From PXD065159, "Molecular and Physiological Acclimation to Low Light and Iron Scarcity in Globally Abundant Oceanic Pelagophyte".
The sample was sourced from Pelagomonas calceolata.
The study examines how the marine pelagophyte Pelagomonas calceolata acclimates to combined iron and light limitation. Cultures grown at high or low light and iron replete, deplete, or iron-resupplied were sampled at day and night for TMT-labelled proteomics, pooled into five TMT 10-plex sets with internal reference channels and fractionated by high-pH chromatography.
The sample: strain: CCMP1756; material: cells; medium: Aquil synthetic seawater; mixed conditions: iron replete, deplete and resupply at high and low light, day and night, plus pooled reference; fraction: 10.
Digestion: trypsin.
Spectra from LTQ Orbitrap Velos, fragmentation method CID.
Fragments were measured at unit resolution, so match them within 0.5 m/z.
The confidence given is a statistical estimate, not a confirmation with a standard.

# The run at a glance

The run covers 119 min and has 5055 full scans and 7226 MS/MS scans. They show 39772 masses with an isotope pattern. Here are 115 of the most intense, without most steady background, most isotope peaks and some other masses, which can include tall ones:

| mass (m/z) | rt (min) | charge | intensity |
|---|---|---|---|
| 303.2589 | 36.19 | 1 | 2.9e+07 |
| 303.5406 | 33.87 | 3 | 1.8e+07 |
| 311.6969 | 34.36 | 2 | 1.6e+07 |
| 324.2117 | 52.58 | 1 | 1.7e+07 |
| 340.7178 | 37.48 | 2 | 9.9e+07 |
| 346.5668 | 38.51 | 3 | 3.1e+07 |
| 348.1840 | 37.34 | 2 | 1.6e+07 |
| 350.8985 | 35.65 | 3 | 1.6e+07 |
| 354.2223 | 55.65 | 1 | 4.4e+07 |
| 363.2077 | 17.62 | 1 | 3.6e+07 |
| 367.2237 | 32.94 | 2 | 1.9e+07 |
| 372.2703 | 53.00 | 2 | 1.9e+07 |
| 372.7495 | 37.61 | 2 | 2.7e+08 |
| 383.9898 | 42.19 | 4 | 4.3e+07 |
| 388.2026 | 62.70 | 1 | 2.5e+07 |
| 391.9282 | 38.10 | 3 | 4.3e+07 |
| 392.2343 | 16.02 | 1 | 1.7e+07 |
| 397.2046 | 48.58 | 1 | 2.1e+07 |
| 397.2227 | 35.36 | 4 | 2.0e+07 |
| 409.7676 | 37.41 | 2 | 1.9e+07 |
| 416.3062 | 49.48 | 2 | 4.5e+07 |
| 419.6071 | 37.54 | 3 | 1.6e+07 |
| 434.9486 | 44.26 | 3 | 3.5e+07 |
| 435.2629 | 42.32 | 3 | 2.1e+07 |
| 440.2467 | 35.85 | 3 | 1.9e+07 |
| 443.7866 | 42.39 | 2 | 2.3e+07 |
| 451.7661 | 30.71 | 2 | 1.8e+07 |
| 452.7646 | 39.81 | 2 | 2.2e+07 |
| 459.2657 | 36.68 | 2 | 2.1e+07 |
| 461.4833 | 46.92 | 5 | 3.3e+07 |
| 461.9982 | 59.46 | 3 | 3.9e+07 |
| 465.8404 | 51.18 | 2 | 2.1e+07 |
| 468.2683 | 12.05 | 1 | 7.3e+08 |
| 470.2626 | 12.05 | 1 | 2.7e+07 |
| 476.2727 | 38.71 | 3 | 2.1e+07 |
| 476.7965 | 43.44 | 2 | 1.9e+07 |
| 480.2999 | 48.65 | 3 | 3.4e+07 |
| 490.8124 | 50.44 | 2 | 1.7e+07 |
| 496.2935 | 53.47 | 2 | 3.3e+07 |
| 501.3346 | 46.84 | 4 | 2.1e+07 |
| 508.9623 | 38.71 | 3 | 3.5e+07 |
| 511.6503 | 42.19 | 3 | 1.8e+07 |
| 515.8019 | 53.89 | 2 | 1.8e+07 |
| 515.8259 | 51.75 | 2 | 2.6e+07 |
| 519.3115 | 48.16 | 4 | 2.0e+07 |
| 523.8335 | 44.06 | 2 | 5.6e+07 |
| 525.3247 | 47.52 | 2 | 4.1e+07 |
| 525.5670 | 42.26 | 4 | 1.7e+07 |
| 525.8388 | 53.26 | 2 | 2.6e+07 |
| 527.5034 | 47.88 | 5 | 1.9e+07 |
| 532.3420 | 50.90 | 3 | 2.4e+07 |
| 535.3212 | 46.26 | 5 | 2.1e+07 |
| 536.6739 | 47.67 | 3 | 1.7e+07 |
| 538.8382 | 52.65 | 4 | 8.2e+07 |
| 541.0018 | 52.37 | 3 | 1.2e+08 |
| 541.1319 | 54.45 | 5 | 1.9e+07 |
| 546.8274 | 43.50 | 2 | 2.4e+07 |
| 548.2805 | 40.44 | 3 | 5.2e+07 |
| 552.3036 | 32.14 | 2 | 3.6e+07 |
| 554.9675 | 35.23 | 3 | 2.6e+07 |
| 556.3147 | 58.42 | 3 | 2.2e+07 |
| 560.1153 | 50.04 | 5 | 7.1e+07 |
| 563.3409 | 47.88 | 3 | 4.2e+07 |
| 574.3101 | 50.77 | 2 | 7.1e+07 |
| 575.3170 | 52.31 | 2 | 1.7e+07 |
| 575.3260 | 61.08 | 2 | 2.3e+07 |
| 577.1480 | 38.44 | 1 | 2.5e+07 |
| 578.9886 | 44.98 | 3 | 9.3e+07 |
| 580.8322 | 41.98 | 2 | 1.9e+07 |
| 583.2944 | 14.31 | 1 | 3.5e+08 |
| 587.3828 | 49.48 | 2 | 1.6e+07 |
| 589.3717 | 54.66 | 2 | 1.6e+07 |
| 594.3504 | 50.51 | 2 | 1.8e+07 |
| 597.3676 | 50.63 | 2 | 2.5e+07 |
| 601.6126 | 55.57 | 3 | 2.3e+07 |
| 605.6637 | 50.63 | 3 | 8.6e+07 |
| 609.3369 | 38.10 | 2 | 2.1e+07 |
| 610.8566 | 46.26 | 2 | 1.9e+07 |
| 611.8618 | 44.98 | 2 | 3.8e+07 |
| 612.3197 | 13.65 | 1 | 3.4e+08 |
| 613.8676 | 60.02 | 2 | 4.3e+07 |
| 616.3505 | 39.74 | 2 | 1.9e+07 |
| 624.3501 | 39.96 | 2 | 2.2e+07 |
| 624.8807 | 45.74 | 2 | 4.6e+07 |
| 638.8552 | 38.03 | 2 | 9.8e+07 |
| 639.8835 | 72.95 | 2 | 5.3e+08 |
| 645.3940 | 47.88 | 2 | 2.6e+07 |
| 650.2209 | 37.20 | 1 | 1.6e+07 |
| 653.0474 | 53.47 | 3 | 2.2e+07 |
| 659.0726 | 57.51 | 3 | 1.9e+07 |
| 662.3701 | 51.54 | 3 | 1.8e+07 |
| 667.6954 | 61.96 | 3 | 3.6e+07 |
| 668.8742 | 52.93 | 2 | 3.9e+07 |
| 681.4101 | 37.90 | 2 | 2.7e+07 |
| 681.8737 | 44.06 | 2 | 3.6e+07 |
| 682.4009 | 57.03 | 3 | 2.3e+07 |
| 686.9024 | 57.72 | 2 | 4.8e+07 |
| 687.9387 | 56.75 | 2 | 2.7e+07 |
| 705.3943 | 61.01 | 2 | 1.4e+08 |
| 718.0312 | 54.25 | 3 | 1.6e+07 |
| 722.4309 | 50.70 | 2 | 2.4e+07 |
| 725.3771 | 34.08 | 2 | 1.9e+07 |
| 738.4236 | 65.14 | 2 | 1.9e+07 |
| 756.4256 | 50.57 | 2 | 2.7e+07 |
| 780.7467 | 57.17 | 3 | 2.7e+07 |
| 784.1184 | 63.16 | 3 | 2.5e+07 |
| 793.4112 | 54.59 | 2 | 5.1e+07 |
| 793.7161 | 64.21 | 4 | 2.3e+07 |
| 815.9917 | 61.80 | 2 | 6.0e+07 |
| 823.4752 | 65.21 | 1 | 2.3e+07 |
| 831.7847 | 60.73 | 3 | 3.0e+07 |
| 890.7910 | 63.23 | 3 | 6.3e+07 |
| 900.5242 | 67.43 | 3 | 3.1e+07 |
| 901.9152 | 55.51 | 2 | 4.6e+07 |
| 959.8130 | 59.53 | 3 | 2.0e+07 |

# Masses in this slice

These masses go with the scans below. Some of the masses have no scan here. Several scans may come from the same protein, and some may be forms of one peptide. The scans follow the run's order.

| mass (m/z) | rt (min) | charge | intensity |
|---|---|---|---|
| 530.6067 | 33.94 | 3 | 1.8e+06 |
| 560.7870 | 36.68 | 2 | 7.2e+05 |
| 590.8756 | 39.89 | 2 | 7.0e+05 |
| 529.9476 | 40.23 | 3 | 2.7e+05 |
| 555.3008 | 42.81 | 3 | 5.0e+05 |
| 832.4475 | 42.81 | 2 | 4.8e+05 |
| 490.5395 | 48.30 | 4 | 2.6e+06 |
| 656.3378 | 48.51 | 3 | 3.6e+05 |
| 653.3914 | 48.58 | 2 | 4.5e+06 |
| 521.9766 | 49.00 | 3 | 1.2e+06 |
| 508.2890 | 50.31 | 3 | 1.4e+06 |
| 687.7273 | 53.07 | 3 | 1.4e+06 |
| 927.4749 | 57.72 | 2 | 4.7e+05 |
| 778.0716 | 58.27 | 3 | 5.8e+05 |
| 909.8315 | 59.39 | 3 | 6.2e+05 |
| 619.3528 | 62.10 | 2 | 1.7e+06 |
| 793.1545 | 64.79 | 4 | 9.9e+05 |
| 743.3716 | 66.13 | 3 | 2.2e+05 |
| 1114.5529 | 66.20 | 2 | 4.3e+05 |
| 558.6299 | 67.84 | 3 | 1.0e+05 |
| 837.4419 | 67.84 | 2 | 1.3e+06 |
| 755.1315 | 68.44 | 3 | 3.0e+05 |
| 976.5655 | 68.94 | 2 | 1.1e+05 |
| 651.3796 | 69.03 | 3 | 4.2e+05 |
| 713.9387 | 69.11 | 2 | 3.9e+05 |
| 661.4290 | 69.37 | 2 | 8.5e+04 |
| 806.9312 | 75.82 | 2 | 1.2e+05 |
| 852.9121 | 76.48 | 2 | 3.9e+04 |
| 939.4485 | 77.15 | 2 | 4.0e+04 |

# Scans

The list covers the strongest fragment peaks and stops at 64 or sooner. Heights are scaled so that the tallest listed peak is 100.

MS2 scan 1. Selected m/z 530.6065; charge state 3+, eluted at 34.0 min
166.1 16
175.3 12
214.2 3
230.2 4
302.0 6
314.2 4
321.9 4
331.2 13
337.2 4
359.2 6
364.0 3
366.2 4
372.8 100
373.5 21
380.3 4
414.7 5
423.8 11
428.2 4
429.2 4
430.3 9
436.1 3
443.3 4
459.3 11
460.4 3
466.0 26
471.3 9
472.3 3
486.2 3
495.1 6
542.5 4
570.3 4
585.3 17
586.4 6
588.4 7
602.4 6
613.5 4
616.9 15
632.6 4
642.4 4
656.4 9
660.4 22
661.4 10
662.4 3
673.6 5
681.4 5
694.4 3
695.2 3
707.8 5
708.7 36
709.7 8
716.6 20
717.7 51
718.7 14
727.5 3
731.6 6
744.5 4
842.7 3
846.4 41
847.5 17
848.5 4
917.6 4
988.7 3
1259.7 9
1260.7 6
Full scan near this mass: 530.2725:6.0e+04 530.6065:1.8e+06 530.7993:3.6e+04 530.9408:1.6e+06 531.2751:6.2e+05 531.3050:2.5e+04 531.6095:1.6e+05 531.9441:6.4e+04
Peak annotations: 166.1 (y2++); 175.3 (y1); 314.2 (y2-NH3); 331.2 (y2); 337.2 (y6++); 359.2 (b1); 372.8 (y7++); 414.7 (b6-H2O++); 423.8 (b6++); 430.3 (b2 or y8++); 443.3 (y3-NH3); 459.3 (b7++); 466.0 (y9++); 585.3 (y5-NH3); 586.4 (y5-NH3 isotope); 602.4 (y5); 642.4 (b4-H2O); 656.4 (y6-NH3); 660.4 (b4); 661.4 (b4 isotope); 708.7 (b12++); 731.6 (b5); 744.5 (y7); 846.4 (b6); 847.5 (b6 isotope); 917.6 (b7); 988.7 (b8); 1259.7 (b11); 1260.7 (b11 isotope)
Proposed peptides:
  (tmt)-EATEADAAAAERR	0.99

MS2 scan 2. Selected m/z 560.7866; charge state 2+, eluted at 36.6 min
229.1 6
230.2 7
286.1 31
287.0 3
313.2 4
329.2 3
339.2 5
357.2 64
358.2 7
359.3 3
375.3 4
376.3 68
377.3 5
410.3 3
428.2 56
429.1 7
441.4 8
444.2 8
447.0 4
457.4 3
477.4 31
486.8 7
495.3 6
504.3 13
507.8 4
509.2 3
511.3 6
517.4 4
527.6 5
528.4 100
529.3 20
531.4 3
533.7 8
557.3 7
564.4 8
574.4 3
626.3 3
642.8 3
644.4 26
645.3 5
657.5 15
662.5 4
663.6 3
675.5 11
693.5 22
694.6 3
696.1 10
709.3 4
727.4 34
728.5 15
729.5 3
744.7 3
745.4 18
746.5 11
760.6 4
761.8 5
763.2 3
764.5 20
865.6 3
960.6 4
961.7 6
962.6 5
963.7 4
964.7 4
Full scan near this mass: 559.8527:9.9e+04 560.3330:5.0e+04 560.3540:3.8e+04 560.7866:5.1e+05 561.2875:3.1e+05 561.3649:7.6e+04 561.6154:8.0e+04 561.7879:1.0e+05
Peak annotations: 229.1 (b2); 286.1 (b3); 329.2 (a4); 339.2 (b4-H2O); 357.2 (b4); 376.3 (y1); 377.3 (y1 isotope); 410.3 (b5-H2O); 428.2 (b5); 429.1 (b5 isotope); 477.4 (y2); 504.3 (y8++); 557.3 (b6); 564.4 (y3); 626.3 (b7-H2O); 644.4 (b7); 645.3 (b7 isotope); 675.5 (y4-H2O); 693.5 (y4); 694.6 (y4 isotope); 727.4 (b8-H2O); 728.5 (b8-H2O isotope); 745.4 (b8); 764.5 (y5)
Proposed peptides:
  (ac)-ADGAAESTK(tmt)	0.99

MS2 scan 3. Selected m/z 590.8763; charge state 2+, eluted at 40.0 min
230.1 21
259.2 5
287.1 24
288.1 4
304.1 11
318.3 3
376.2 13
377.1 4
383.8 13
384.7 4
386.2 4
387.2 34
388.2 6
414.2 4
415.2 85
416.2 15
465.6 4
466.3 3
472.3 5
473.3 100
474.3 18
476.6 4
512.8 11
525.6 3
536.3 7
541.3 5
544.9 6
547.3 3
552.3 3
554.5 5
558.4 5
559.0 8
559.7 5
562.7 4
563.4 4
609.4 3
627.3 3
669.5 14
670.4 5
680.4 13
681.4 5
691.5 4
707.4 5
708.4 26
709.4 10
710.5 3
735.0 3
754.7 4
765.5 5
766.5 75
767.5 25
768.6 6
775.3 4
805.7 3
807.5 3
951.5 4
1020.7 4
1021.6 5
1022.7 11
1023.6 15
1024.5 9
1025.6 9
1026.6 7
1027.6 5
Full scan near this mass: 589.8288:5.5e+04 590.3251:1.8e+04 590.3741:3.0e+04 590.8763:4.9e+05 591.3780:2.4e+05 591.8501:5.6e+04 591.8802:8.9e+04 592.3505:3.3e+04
Peak annotations: 259.2 (a1); 287.1 (b1); 376.2 (y1); 377.1 (y1 isotope); 383.8 (y5++); 387.2 (a2); 415.2 (b2); 416.2 (b2 isotope); 473.3 (y2); 474.3 (y2 isotope); 609.4 (b4); 669.5 (y4); 670.4 (y4 isotope); 680.4 (a5); 691.5 (b5-NH3); 708.4 (b5); 709.4 (b5 isotope); 766.5 (y5); 767.5 (y5 isotope)
Proposed peptides:
  (tmt)-GQPPVPK(tmt)	0.80

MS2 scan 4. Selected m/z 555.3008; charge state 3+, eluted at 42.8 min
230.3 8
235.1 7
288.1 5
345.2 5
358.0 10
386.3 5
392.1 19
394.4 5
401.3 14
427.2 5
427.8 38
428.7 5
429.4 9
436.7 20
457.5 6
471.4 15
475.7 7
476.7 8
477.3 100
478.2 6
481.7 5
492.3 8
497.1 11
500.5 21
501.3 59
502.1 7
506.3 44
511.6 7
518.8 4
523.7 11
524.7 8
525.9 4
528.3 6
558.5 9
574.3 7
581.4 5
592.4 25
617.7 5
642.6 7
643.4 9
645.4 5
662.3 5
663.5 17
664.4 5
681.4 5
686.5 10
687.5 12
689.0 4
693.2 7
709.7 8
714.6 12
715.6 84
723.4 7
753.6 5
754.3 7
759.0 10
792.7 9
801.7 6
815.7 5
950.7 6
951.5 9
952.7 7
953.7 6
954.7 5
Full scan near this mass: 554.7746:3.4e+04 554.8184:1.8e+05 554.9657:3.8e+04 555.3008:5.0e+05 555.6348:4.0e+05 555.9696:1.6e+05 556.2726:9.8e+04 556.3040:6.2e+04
Peak annotations: 235.1 (y2); 358.0 (b6++); 401.3 (b7++); 427.8 (b8-H2O++); 436.7 (b8++); 492.3 (b9-H2O++); 501.3 (b3 or b9++); 592.4 (y3); 643.4 (b5); 645.4 (y4-H2O); 663.5 (y4); 664.4 (y4 isotope); 714.6 (b6); 715.6 (b11++); 759.0 (b12++); 792.7 (y5); 801.7 (b7)
Proposed peptides:
  (tmt)-AEAAAASAEAK(tmt)SE	0.99

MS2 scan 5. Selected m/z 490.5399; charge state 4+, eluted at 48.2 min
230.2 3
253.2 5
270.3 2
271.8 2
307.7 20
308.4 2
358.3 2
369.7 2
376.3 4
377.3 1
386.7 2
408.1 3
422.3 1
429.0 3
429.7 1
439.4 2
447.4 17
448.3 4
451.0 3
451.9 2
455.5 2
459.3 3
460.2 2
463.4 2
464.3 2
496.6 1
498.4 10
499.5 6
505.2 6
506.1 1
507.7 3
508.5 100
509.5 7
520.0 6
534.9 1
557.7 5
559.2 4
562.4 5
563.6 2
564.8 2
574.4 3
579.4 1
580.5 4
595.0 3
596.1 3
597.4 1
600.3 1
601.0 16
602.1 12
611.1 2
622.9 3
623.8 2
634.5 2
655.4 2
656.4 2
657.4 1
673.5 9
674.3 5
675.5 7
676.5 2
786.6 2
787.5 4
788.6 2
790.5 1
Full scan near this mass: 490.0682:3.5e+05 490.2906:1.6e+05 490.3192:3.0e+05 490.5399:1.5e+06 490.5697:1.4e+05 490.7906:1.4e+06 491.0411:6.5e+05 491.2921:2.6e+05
Peak annotations: 307.7 (b3++); 376.3 (y1); 377.3 (y1 isotope); 447.4 (y2); 448.3 (y2 isotope); 451.0 (b7++); 508.5 (b8++); 562.4 (y3); 563.6 (y3 isotope); 622.9 (y10++); 673.5 (y11++); 675.5 (y4); 676.5 (y4 isotope); 787.5 (y13++)
Proposed peptides:
  (tmt)-RIDTGAGDLRIDAK(tmt)	0.99

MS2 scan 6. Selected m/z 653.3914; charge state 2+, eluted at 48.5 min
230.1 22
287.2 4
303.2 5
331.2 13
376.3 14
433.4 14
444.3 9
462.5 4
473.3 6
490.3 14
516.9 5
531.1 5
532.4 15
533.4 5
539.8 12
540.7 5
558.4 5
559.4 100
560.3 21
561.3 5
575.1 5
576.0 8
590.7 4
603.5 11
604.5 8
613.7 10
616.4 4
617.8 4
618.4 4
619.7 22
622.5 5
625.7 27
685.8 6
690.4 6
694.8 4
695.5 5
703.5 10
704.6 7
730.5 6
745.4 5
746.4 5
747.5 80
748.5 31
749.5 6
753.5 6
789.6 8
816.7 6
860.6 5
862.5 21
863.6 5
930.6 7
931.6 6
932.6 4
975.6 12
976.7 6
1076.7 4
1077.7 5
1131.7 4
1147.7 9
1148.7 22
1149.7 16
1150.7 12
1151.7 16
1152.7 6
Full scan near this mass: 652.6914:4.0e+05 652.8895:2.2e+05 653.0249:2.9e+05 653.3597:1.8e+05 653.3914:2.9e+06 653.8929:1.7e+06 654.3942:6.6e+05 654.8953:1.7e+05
Peak annotations: 303.2 (a1); 331.2 (b1); 376.3 (y1); 444.3 (b2); 473.3 (y2-NH3); 490.3 (y2); 559.4 (b3); 560.3 (b3 isotope); 603.5 (y3); 616.4 (b4); 690.4 (y4); 703.5 (b5); 730.5 (y5-NH3); 747.5 (y5); 748.5 (y5 isotope); 862.5 (y6); 863.6 (y6 isotope); 930.6 (b7); 975.6 (y7); 976.7 (y7 isotope)
Proposed peptides:
  (tmt)-TLDGSLNK(tmt)	0.99

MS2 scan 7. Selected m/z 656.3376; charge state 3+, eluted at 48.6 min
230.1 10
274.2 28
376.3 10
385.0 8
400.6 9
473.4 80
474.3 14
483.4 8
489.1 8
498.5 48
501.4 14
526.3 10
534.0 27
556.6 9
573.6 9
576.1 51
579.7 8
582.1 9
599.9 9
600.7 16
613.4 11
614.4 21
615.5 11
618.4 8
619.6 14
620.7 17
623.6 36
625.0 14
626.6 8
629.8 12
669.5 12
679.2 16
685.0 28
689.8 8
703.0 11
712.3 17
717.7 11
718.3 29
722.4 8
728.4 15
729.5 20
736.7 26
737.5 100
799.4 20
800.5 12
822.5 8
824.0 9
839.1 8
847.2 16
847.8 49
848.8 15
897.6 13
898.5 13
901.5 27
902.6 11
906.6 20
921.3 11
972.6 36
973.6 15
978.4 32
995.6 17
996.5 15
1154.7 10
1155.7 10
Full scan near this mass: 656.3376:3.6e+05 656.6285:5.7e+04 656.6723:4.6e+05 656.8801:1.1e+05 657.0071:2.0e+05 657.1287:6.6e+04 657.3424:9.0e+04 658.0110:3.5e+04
Peak annotations: 274.2 (y2); 473.4 (a3); 483.4 (b3-H2O); 498.5 (y9++); 501.4 (b3); 526.3 (y4); 534.0 (y10++); 576.1 (b10-H2O++); 613.4 (y5); 614.4 (b4); 615.5 (b4 isotope); 728.4 (y6); 729.5 (b5); 799.4 (y7); 800.5 (y7 isotope); 847.8 (b15++); 901.5 (b7); 902.6 (b7 isotope); 972.6 (b8); 973.6 (b8 isotope); 995.6 (y9)
Proposed peptides:
  (tmt)-SLAIDGDAPVADSHDVR	0.99

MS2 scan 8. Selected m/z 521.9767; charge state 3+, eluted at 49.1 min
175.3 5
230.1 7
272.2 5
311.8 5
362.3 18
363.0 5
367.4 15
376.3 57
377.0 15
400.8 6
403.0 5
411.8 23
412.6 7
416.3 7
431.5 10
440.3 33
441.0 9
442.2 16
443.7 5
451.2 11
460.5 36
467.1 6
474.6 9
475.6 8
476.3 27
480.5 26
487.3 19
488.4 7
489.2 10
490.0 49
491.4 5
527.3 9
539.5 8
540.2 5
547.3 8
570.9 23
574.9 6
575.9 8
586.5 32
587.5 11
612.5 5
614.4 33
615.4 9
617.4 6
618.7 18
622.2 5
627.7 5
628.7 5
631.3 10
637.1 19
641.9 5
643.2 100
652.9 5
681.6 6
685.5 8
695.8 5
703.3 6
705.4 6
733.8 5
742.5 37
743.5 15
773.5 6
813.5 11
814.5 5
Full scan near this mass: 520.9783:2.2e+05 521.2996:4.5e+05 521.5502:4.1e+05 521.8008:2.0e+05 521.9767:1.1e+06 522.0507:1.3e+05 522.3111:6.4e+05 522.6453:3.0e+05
Peak annotations: 175.3 (y1); 376.3 (b5++); 411.8 (b6++); 416.3 (y3); 431.5 (b7-H2O++); 440.3 (b7++); 487.3 (y4); 488.4 (y4 isotope); 490.0 (b8++); 539.5 (b9++); 574.9 (b10++); 586.5 (y5); 587.5 (y5 isotope); 614.4 (b4); 615.4 (b4 isotope); 618.7 (y12++); 631.3 (b11++); 685.5 (y6); 742.5 (y7); 743.5 (y7 isotope); 813.5 (y8); 814.5 (y8 isotope)
Proposed peptides:
  (tmt)-VIGDHAGVVALQR	0.99

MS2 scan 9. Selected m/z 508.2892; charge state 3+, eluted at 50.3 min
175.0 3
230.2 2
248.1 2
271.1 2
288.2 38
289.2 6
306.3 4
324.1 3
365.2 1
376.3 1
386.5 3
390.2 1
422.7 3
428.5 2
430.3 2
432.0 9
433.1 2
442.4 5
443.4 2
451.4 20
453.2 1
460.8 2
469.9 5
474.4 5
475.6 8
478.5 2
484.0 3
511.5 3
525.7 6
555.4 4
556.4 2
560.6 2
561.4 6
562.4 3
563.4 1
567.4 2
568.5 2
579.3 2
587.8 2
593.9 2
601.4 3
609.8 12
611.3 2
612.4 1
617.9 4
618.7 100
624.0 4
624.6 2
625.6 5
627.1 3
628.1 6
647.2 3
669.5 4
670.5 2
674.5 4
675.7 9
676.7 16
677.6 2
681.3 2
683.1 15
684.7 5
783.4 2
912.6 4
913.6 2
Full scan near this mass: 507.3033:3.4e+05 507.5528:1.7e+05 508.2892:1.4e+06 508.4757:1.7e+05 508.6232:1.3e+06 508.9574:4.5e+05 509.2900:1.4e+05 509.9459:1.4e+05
Peak annotations: 288.2 (y2); 306.3 (y5++); 442.4 (b2); 443.4 (b2 isotope); 474.4 (y4); 555.4 (b3); 609.8 (b10-H2O++ or b10-NH3++); 611.3 (y5); 618.7 (b10++); 669.5 (b4); 670.5 (b4 isotope); 783.4 (y7); 912.6 (b7); 913.6 (b7 isotope)
Proposed peptides:
  (tmt)-LVLNAGDHADLR	0.99

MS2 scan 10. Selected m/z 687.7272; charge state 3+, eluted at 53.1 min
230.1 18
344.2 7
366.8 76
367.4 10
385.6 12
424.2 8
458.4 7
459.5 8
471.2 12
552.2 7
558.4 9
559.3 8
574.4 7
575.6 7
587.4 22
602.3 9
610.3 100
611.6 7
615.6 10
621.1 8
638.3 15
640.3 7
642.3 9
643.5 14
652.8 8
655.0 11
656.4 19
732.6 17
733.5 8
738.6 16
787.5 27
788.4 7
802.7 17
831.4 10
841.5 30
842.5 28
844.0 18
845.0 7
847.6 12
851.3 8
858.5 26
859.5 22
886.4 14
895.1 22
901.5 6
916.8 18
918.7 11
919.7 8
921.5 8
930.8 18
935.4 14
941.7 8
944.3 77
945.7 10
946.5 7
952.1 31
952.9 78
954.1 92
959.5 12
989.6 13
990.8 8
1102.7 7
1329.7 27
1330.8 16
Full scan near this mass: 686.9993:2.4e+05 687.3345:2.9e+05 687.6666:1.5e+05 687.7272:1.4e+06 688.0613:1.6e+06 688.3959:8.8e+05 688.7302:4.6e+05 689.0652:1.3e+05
Peak annotations: 344.2 (b1); 366.8 (y4++); 424.2 (y5++); 458.4 (b2); 552.2 (y8++); 587.4 (b3); 602.3 (y9++); 638.3 (y10++); 656.4 (b4-H2O or b11-H2O++); 732.6 (y4); 733.5 (y4 isotope); 787.5 (b5); 788.4 (b5 isotope); 802.7 (y13++); 841.5 (b6-NH3); 844.0 (b12++); 847.6 (y5); 858.5 (b6); 901.5 (y6-NH3); 918.7 (y6); 919.7 (y6 isotope); 944.3 (b14++); 959.5 (b7); 989.6 (y7); 990.8 (y7 isotope); 1102.7 (y8); 1329.7 (b11); 1330.8 (b11 isotope)
Proposed peptides:
  (tmt)-NNESLATLAADK(tmt)TVR	0.99

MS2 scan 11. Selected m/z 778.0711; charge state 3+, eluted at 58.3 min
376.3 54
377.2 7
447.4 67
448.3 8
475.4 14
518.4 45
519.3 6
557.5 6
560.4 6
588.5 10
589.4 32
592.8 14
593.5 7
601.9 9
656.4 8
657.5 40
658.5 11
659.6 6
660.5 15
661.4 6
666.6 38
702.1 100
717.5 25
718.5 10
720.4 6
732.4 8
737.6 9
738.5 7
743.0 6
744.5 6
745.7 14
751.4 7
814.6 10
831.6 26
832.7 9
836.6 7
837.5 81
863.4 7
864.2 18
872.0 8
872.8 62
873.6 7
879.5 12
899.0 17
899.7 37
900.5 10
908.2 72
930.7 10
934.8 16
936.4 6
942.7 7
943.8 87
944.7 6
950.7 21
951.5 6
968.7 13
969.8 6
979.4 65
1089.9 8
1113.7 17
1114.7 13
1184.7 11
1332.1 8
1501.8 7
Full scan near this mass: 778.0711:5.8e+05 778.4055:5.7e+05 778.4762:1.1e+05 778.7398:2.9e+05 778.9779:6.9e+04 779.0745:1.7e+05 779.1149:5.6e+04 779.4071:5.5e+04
Peak annotations: 376.3 (y1); 377.2 (y1 isotope); 447.4 (y2); 448.3 (y2 isotope); 518.4 (y3); 519.3 (y3 isotope); 589.4 (y4); 592.8 (b9++); 657.5 (b10-H2O++); 660.5 (y5); 661.4 (b4); 666.6 (b10++); 702.1 (b11++); 717.5 (y6); 718.5 (y6 isotope); 732.4 (b5); 751.4 (b12++); 814.6 (y7-NH3); 831.6 (y7); 832.7 (y7 isotope); 836.6 (y15++); 863.4 (b15-H2O++); 872.8 (b15++); 879.5 (b6); 899.0 (b16-H2O++); 908.2 (b16++); 930.7 (y8); 934.8 (b17-H2O++); 943.8 (b17++); 950.7 (b7); 951.5 (b7 isotope); 979.4 (b18++); 1113.7 (b8); 1114.7 (b8 isotope); 1184.7 (b9); 1501.8 (b12)
Proposed peptides:
  (tmt)-SQSEAFAYAM(ox)AVNGAAAAK(tmt)	0.99

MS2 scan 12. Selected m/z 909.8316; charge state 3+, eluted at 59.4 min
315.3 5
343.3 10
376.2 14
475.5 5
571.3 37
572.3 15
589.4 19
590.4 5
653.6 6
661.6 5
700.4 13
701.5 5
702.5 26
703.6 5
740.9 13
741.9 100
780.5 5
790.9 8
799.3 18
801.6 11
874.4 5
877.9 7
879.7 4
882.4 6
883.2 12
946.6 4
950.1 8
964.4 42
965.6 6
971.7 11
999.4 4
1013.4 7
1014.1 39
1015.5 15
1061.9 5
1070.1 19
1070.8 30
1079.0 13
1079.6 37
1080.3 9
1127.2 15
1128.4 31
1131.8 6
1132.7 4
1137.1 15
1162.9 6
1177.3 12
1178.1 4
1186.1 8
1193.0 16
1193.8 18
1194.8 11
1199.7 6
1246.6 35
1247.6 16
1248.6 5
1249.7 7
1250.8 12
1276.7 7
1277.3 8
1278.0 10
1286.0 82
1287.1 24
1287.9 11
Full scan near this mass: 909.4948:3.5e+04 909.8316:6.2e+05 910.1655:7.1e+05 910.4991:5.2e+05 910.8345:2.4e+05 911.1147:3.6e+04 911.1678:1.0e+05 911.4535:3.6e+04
Peak annotations: 315.3 (a1); 343.3 (b1); 376.2 (y1); 475.5 (y2); 571.3 (b3); 589.4 (y3); 590.4 (y3 isotope); 661.6 (y7++); 700.4 (b4); 701.5 (b4 isotope); 702.5 (y4); 703.6 (y4 isotope); 741.9 (y8++); 799.3 (y9++); 801.6 (y5); 882.4 (b12++); 946.6 (y6-H2O); 964.4 (b13++); 1013.4 (b14++); 1070.1 (b15++ or y15-H2O++); 1079.6 (y15++); 1127.2 (b16++); 1193.0 (y17++); 1246.6 (b10); 1247.6 (b10 isotope)
Proposed peptides:
  (tmt)-IIDESGTGEDC(cam)K(tmt)YVINVK(tmt)	0.99

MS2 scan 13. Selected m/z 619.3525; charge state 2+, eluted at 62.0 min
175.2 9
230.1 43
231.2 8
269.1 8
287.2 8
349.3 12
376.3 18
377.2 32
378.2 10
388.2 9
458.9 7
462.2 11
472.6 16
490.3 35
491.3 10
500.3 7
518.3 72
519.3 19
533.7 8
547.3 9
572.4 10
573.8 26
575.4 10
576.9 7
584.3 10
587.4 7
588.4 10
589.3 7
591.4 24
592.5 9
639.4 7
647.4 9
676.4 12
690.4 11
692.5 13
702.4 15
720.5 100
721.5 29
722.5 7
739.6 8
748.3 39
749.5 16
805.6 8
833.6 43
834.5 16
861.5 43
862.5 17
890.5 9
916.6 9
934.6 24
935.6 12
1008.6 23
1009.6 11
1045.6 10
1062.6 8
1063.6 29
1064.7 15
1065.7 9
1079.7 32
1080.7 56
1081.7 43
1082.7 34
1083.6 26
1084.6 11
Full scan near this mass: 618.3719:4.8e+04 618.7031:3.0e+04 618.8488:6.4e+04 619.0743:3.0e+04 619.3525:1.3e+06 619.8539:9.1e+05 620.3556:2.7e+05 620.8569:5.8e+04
Peak annotations: 175.2 (y1); 287.2 (y2-NH3); 349.3 (a1); 377.2 (b1); 378.2 (b1 isotope); 388.2 (y3-NH3); 490.3 (b2); 491.3 (b2 isotope); 500.3 (y4-H2O); 518.3 (y4); 519.3 (y4 isotope); 591.4 (b3); 592.5 (b3 isotope); 647.4 (y5); 702.4 (b4-H2O); 720.5 (b4); 721.5 (b4 isotope); 748.3 (y6); 805.6 (a5); 833.6 (b5); 834.5 (b5 isotope); 861.5 (y7); 862.5 (y7 isotope); 916.6 (b6-H2O); 934.6 (b6); 935.6 (b6 isotope); 1045.6 (b7-H2O); 1063.6 (b7); 1064.7 (b7 isotope)
Proposed peptides:
  (tmt)-FITELTER	0.99

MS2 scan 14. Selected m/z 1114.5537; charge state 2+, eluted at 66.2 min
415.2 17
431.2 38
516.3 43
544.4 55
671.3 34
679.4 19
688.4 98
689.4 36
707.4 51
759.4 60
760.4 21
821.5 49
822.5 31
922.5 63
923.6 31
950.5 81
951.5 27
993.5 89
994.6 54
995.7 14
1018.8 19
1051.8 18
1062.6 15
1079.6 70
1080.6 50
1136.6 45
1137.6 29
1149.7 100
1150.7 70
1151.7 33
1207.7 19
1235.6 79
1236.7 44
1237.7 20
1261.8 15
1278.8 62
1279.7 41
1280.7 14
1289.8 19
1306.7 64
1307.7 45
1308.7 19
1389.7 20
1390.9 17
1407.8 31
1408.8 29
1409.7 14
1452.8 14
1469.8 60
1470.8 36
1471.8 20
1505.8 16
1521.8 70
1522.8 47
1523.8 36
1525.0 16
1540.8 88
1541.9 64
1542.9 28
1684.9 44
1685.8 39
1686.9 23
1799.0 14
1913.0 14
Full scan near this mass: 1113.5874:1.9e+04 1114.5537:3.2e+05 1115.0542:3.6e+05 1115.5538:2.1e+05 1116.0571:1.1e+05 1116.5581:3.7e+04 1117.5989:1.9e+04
Peak annotations: 431.2 (b2); 516.3 (a3); 544.4 (b3); 679.4 (a4); 688.4 (y5); 689.4 (y5 isotope); 707.4 (b4); 759.4 (y6); 760.4 (y6 isotope); 821.5 (b5); 822.5 (b5 isotope); 922.5 (y7); 923.6 (y7 isotope); 950.5 (b6); 951.5 (b6 isotope); 993.5 (y8); 994.6 (y8 isotope); 1062.6 (b7-NH3); 1079.6 (b7); 1080.6 (b7 isotope); 1136.6 (b8); 1137.6 (b8 isotope); 1149.7 (y10); 1150.7 (y10 isotope); 1207.7 (a9); 1235.6 (b9); 1236.7 (b9 isotope); 1278.8 (y11); 1279.7 (y11 isotope); 1289.8 (b10-NH3); 1306.7 (b10); 1307.7 (b10 isotope); 1389.7 (y12-H2O); 1390.9 (y12-H2O isotope); 1407.8 (y12); 1408.8 (y12 isotope); 1452.8 (b11-NH3); 1469.8 (b11); 1470.8 (b11 isotope); 1521.8 (y13); 1522.8 (y13 isotope); 1540.8 (b12); 1541.9 (b12 isotope); 1684.9 (y14); 1685.8 (y14 isotope)
Proposed peptides:
  (tmt)-SNLYNEEGVAYAPWMVR	0.99

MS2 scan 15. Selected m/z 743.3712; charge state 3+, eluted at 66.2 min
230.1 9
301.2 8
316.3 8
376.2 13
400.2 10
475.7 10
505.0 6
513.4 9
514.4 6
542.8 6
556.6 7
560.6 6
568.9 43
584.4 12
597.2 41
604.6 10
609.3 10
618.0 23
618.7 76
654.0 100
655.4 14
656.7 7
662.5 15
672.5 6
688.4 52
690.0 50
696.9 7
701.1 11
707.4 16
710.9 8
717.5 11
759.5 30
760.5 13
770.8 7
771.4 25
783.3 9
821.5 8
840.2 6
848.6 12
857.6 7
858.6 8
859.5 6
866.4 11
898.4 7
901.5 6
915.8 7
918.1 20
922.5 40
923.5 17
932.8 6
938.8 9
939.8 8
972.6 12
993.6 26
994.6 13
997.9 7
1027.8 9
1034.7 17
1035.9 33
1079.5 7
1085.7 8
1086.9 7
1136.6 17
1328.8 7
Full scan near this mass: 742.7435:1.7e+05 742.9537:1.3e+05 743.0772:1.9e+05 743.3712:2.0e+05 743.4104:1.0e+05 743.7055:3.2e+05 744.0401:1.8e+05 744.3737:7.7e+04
The same neutral mass as scan 14, in a different charge state and at about the same time. Shared peaks include scan 14's b4, b5, b7, b8, y5, y6, y7 and y8.
Peak annotations: 568.9 (b8++); 609.3 (b9-H2O++); 618.7 (b9++); 654.0 (b10++); 688.4 (y5); 707.4 (b4); 759.5 (y6); 760.5 (y6 isotope); 821.5 (b5); 922.5 (y7); 923.5 (y7 isotope); 993.6 (y8); 994.6 (y8 isotope); 1027.8 (b16++); 1079.5 (b7); 1136.6 (b8)
Proposed peptides:
  (tmt)-SNLYNEEGVAYAPWMVR	0.99

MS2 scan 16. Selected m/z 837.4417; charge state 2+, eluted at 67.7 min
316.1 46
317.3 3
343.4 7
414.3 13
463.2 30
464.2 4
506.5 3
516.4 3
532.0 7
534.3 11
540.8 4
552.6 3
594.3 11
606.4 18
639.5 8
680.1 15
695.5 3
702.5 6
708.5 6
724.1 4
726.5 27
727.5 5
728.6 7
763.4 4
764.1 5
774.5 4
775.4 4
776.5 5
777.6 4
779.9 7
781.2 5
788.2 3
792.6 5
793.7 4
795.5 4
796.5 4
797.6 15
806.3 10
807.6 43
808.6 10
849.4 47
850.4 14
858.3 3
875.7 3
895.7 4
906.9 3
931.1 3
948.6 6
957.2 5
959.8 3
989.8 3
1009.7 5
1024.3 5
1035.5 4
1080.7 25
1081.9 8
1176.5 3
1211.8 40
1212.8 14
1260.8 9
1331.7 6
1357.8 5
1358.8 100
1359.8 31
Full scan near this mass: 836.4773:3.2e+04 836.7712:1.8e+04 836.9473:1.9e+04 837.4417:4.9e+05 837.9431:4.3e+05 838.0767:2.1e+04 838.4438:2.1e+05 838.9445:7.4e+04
Peak annotations: 316.1 (y3); 343.4 (b1); 414.3 (b2); 463.2 (y4); 464.2 (y4 isotope); 594.3 (y5); 639.5 (b5); 708.5 (b6-H2O); 726.5 (b6); 727.5 (b6 isotope); 797.6 (a7); 807.6 (b7-H2O); 808.6 (b7-H2O isotope); 849.4 (y8); 850.4 (y8 isotope); 948.6 (y9); 1009.7 (b9); 1035.5 (y10); 1080.7 (b10); 1081.9 (b10 isotope); 1211.8 (b11); 1212.8 (b11 isotope); 1260.8 (y13); 1331.7 (y14); 1358.8 (b12); 1359.8 (b12 isotope)
Proposed peptides:
  (tmt)-IAPGASVPSAMFPAE	0.99

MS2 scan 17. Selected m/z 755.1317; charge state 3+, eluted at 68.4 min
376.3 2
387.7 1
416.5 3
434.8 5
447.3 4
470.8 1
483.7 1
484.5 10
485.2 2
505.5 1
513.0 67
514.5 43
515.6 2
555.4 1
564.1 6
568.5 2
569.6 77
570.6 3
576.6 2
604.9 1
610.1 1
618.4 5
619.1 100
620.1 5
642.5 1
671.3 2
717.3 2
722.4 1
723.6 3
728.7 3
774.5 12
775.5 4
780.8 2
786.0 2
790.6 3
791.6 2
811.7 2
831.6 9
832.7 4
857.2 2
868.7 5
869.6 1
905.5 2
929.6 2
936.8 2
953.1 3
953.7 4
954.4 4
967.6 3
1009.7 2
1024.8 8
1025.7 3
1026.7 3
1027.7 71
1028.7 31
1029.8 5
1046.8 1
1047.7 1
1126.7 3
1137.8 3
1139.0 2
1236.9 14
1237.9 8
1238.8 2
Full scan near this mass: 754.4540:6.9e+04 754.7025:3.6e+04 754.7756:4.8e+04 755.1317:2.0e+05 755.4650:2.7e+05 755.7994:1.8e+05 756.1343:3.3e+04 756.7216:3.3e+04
Peak annotations: 376.3 (y1); 416.5 (y6++); 447.3 (y2); 484.5 (b8++); 513.0 (b9++); 514.5 (y8++); 564.1 (y9++); 569.6 (b10++); 619.1 (b11++); 723.6 (b5-NH3); 774.5 (y5); 775.5 (y5 isotope); 811.7 (b6); 831.6 (y6); 832.7 (y6 isotope); 868.7 (b7); 869.6 (b7 isotope); 967.6 (b8); 1024.8 (b9); 1025.7 (b9 isotope); 1027.7 (y8); 1028.7 (y8 isotope); 1126.7 (y9); 1137.8 (b10); 1139.0 (b10 isotope); 1236.9 (b11); 1237.9 (b11 isotope)
Proposed peptides:
  (tmt)-LLAVNAGVGLVPVGPTEAK(tmt)	0.99

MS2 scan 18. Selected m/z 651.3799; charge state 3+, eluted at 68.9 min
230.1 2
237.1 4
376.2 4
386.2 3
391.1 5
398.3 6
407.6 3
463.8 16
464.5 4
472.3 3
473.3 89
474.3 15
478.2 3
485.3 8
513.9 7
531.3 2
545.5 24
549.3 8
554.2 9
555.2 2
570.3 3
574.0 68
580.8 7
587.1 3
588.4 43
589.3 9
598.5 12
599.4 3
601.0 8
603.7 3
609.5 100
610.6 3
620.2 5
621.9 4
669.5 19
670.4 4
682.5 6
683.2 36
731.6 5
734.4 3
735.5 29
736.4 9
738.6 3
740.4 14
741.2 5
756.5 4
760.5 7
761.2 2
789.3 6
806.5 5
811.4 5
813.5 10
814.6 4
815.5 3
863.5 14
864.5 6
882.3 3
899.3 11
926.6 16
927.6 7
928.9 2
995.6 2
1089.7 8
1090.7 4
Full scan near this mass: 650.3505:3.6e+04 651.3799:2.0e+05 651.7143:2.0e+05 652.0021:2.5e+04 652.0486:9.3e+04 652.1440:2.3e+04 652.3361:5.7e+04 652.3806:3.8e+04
Peak annotations: 376.2 (y1); 386.2 (b2); 398.3 (b7-H2O++); 463.8 (b8++); 473.3 (y2); 474.3 (y2 isotope); 485.3 (b3); 513.9 (y7++); 545.5 (b9++); 574.0 (b10++); 588.4 (y3); 589.3 (y3 isotope); 598.5 (b4); 599.4 (b4 isotope); 609.5 (b11++); 669.5 (b5); 670.4 (b5 isotope); 683.2 (b12++); 734.4 (y12++); 735.5 (y4); 736.4 (y4 isotope); 740.4 (b13++); 756.5 (b6); 806.5 (y5); 813.5 (b7); 814.6 (b7 isotope); 863.5 (y6); 864.5 (y6 isotope); 926.6 (b8); 927.6 (b8 isotope); 1089.7 (b9); 1090.7 (b9 isotope)
Proposed peptides:
  (tmt)-GVVLASGLYGAFDPK(tmt)	0.99

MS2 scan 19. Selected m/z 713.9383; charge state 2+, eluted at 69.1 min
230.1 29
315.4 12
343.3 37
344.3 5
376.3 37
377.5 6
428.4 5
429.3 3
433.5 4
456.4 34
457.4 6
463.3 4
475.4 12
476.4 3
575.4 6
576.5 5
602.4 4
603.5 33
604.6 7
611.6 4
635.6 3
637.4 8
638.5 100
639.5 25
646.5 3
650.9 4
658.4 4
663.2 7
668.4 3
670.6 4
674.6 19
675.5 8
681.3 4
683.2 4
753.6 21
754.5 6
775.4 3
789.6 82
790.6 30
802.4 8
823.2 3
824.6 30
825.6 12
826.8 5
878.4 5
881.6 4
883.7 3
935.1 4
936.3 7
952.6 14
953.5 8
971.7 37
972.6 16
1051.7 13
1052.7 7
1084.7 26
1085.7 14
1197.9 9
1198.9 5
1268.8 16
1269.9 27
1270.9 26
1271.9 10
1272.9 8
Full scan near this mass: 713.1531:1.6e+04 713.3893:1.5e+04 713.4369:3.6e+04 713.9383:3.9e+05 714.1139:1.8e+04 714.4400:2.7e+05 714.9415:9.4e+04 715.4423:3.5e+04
Peak annotations: 315.4 (a1); 343.3 (b1); 376.3 (y1); 428.4 (a2); 456.4 (b2); 475.4 (y2); 476.4 (y2 isotope); 575.4 (a3); 603.5 (b3); 604.6 (b3 isotope); 638.5 (y3); 639.5 (y3 isotope); 674.6 (b4); 675.5 (b4 isotope); 753.6 (y4); 754.5 (y4 isotope); 789.6 (b5); 790.6 (b5 isotope); 824.6 (y5); 825.6 (y5 isotope); 952.6 (b6); 953.5 (b6 isotope); 971.7 (y6); 972.6 (y6 isotope); 1051.7 (b7); 1052.7 (b7 isotope); 1084.7 (y7); 1085.7 (y7 isotope)
Proposed peptides:
  (tmt)-LLFADYVK(tmt)	0.99

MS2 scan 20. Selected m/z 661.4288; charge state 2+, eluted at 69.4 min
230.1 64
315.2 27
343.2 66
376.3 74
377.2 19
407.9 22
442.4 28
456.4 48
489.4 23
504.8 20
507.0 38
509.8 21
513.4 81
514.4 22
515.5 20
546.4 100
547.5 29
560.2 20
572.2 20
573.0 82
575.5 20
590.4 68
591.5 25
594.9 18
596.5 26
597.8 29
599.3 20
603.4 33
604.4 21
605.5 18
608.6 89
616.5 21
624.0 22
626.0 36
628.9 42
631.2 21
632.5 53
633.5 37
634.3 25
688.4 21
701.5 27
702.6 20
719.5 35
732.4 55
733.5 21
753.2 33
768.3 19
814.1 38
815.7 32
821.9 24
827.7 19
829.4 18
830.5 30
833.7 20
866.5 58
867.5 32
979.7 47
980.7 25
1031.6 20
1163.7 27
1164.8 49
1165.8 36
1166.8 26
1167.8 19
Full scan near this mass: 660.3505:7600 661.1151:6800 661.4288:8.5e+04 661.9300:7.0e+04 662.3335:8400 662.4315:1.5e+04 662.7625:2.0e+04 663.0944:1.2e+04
Peak annotations: 315.2 (a1); 343.2 (b1); 376.3 (y1); 377.2 (y1 isotope); 456.4 (b2); 489.4 (y2); 575.5 (a3); 590.4 (y3); 591.5 (y3 isotope); 603.4 (b3); 701.5 (y4-H2O); 719.5 (y4); 732.4 (b4); 733.5 (b4 isotope); 866.5 (y5); 867.5 (y5 isotope); 979.7 (y6); 980.7 (y6 isotope)
Proposed peptides:
  (tmt)-LLFETLK(tmt)	0.99

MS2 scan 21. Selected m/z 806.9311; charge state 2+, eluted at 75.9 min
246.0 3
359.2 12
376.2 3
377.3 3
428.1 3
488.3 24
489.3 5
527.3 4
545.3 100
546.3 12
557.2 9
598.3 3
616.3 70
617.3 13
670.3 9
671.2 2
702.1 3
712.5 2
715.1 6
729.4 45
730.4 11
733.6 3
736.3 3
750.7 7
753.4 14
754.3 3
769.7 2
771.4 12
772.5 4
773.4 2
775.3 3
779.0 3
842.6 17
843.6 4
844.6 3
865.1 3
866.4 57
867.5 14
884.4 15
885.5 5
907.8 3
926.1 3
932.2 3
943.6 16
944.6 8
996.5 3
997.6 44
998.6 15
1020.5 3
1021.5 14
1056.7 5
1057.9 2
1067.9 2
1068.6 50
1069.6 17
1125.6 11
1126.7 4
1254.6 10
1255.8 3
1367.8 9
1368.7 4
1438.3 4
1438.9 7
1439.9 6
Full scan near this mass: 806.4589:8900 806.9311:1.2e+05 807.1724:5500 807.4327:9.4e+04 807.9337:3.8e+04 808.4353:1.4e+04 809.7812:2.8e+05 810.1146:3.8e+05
Peak annotations: 359.2 (y3); 428.1 (b4); 488.3 (y4); 489.3 (y4 isotope); 527.3 (y5-H2O); 545.3 (y5); 546.3 (y5 isotope); 557.2 (b5); 598.3 (y6-H2O); 616.3 (y6); 617.3 (y6 isotope); 670.3 (b6); 671.2 (b6 isotope); 712.5 (y7-NH3); 715.1 (y13++); 729.4 (y7); 730.4 (y7 isotope); 753.4 (b7-H2O); 771.4 (b7); 772.5 (b7 isotope); 842.6 (y8); 843.6 (y8 isotope); 866.4 (b8-H2O); 884.4 (b8); 885.5 (b8 isotope); 943.6 (y9); 944.6 (y9 isotope); 997.6 (b9); 998.6 (b9 isotope); 1056.7 (y10); 1068.6 (b10); 1069.6 (b10 isotope); 1125.6 (b11); 1126.7 (b11 isotope); 1254.6 (b12); 1367.8 (b13); 1368.7 (b13 isotope)
Proposed peptides:
  (ac)-AAQDELTLLAGELAR	0.99

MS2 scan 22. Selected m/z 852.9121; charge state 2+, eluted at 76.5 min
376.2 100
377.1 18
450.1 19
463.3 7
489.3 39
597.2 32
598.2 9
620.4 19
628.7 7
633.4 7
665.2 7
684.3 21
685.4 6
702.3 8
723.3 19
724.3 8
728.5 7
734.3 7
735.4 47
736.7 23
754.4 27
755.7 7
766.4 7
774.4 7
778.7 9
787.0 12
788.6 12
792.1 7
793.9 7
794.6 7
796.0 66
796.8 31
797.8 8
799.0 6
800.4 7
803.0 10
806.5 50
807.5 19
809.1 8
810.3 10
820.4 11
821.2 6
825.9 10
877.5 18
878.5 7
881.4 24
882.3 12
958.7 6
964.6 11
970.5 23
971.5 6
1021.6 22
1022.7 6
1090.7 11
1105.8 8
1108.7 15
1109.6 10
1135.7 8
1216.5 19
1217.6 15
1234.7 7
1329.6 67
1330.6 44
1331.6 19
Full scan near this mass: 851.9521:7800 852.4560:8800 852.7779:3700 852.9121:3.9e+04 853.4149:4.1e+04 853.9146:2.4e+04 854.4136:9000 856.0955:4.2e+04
Peak annotations: 376.2 (y1); 377.1 (y1 isotope); 450.1 (b3); 489.3 (y2); 597.2 (b4); 598.2 (b4 isotope); 620.4 (y3); 684.3 (b5); 685.4 (b5 isotope); 723.3 (b6-H2O); 724.3 (b6-H2O isotope); 735.4 (y4); 766.4 (y12++); 788.6 (y5-H2O); 800.4 (a7); 806.5 (y5); 807.5 (y5 isotope); 810.3 (b7-H2O); 877.5 (y6); 878.5 (y6 isotope); 881.4 (b8-H2O); 882.3 (b8-H2O isotope); 964.6 (y7); 970.5 (b9); 971.5 (b9 isotope); 1021.6 (y8); 1022.7 (y8 isotope); 1090.7 (y9-H2O); 1108.7 (y9); 1109.6 (y9 isotope); 1216.5 (b11); 1217.6 (b11 isotope); 1329.6 (b12); 1330.6 (b12 isotope)
Proposed peptides:
  (ac)-MEFFSGSAADMLK(tmt)	0.99

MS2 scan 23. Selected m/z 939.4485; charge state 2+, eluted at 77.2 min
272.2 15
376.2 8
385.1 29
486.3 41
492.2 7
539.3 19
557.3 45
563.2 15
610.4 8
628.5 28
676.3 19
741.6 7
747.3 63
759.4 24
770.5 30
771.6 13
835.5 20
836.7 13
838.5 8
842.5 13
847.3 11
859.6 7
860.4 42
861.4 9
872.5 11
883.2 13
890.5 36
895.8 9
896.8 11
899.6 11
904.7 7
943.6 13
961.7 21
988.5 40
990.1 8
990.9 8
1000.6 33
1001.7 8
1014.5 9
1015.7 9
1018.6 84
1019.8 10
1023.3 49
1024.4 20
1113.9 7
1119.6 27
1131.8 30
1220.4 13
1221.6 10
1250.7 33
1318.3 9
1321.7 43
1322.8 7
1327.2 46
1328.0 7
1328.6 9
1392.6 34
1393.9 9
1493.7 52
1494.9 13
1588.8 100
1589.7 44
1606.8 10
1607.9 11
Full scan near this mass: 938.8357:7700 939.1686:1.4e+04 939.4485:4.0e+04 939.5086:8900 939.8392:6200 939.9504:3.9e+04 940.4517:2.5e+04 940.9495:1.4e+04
Peak annotations: 272.2 (y2); 385.1 (y3); 486.3 (y4); 539.3 (y5-H2O); 557.3 (y5); 610.4 (y6-H2O); 628.5 (y6); 676.3 (b7); 741.6 (y7-H2O); 747.3 (b8); 759.4 (y7); 838.5 (y17-H2O++); 842.5 (b9-H2O); 847.3 (y17++); 860.4 (b9); 861.4 (b9 isotope); 872.5 (y8-H2O); 883.2 (y18++); 890.5 (y8); 961.7 (y9); 988.5 (b11); 1018.6 (y10); 1019.8 (y10 isotope); 1113.9 (y11-H2O); 1119.6 (b12); 1131.8 (y11); 1250.7 (b13); 1321.7 (b14); 1322.8 (b14 isotope); 1392.6 (b15); 1493.7 (b16); 1494.9 (b16 isotope); 1588.8 (b17-H2O); 1589.7 (b17-H2O isotope); 1606.8 (b17); 1607.9 (b17 isotope)
Proposed peptides:
  (ac)-AAFGGDDALGAMMAATLPR	0.99

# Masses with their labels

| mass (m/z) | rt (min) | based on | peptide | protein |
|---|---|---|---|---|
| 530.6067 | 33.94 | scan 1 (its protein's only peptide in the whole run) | (tmt)-EATEADAAAAERR | SRP9 domain-containing protein (A0A8J2X033) (rests on one peptide) |
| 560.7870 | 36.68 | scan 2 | (ac)-ADGAAESTK(tmt) | ABM domain-containing protein (A0A6S8UZZ7) |
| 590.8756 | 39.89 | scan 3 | (tmt)-GQPPVPK(tmt) (uncertain) | Uncharacterized protein (A0A8J2X326), if the peptide is right |
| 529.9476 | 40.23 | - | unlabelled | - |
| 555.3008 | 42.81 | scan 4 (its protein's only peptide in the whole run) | (tmt)-AEAAAASAEAK(tmt)SE | Uncharacterized protein (A0A7S4EBS7) (rests on one peptide) |
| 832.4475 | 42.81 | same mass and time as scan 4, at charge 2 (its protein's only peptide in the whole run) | (tmt)-AEAAAASAEAK(tmt)SE | Uncharacterized protein (A0A7S4EBS7) (rests on one peptide) |
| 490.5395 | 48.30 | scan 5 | (tmt)-RIDTGAGDLRIDAK(tmt) | IPT/TIG domain-containing protein (A0A7S3ZX14) |
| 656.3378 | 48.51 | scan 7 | (tmt)-SLAIDGDAPVADSHDVR | Nop domain-containing protein (A0A8J2SD30) |
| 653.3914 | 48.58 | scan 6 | (tmt)-TLDGSLNK(tmt) | Uncharacterized protein (A0A8J2S3I6) |
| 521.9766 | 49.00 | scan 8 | (tmt)-VIGDHAGVVALQR | Monogalactosyldiacylglycerol synthase (A0A7S3ZNR8) |
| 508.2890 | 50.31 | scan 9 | (tmt)-LVLNAGDHADLR | Monogalactosyldiacylglycerol synthase (A0A7S3ZNR8) |
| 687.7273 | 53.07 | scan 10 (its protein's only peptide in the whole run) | (tmt)-NNESLATLAADK(tmt)TVR | Anaphase-promoting complex subunit 4 WD40 domain-containing protein (A0A8J2SES6) (rests on one peptide) |
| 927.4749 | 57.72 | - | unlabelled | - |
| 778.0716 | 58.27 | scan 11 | (tmt)-SQSEAFAYAM(ox)AVNGAAAAK(tmt) | Uncharacterized protein (A0A8J2S3I6) |
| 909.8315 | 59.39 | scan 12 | (tmt)-IIDESGTGEDC(cam)K(tmt)YVINVK(tmt) | AAA+ ATPase domain-containing protein (A0A8J2T0K9) |
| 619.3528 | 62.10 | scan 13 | (tmt)-FITELTER | Monogalactosyldiacylglycerol synthase (A0A7S3ZNR8) |
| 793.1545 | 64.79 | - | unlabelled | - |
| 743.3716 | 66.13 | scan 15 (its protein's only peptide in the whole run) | (tmt)-SNLYNEEGVAYAPWMVR | Uncharacterized protein (A0A7S3ZJZ7) (rests on one peptide) |
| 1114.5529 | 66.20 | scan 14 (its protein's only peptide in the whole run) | (tmt)-SNLYNEEGVAYAPWMVR | Uncharacterized protein (A0A7S3ZJZ7) (rests on one peptide) |
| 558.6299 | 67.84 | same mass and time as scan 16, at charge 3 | (tmt)-IAPGASVPSAMFPAE | ABM domain-containing protein (A0A6S8UZZ7) |
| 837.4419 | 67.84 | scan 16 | (tmt)-IAPGASVPSAMFPAE | ABM domain-containing protein (A0A6S8UZZ7) |
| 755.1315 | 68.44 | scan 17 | (tmt)-LLAVNAGVGLVPVGPTEAK(tmt) | IPT/TIG domain-containing protein (A0A7S3ZX14) |
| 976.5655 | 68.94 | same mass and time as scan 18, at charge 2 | (tmt)-GVVLASGLYGAFDPK(tmt) | Uncharacterized protein (A0A8J2S3I6) |
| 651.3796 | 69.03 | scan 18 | (tmt)-GVVLASGLYGAFDPK(tmt) | Uncharacterized protein (A0A8J2S3I6) |
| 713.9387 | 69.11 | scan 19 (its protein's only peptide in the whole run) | (tmt)-LLFADYVK(tmt) | NAD(P)-binding domain-containing protein (A0A7S4A3W0) (rests on one peptide) |
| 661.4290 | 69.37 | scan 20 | (tmt)-LLFETLK(tmt) | Actin (A0A7S3ZJY5) |
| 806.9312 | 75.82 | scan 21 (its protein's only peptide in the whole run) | (ac)-AAQDELTLLAGELAR | EF-hand domain-containing protein (A0A7S3ZQU2) (rests on one peptide) |
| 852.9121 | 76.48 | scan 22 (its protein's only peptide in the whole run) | (ac)-MEFFSGSAADMLK(tmt) | BolA-like protein (A0A7S4EB40) (rests on one peptide) |
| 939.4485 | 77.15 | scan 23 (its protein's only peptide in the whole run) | (ac)-AAFGGDDALGAMMAATLPR | Myb-like domain-containing protein (A0A8J2WWG4) (rests on one peptide) |

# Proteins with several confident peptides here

- Scans 2 and 16: 2 peptides of ABM domain-containing protein (PCAL00307_LOCUS11708, A0A6S8UZZ7). These scans cover residues 2-10 and 262-276 of its 276 residues.
- Scans 5 and 17: 2 peptides of IPT/TIG domain-containing protein (PCAL00307_LOCUS12228, A0A7S3ZX14). These scans cover residues 205-218 and 315-333 of its 937 residues.
- Scans 6, 11 and 18: 3 peptides of Uncharacterized protein (PECAL_1P06690, A0A8J2S3I6). These scans cover residues 87-101, 183-190 and 250-268 of its 300 residues.
- Scans 8, 9 and 13: 3 peptides of Monogalactosyldiacylglycerol synthase (PCAL00307_LOCUS4178, A0A7S3ZNR8). These scans cover residues 336-343, 355-366 and 386-398 of its 524 residues.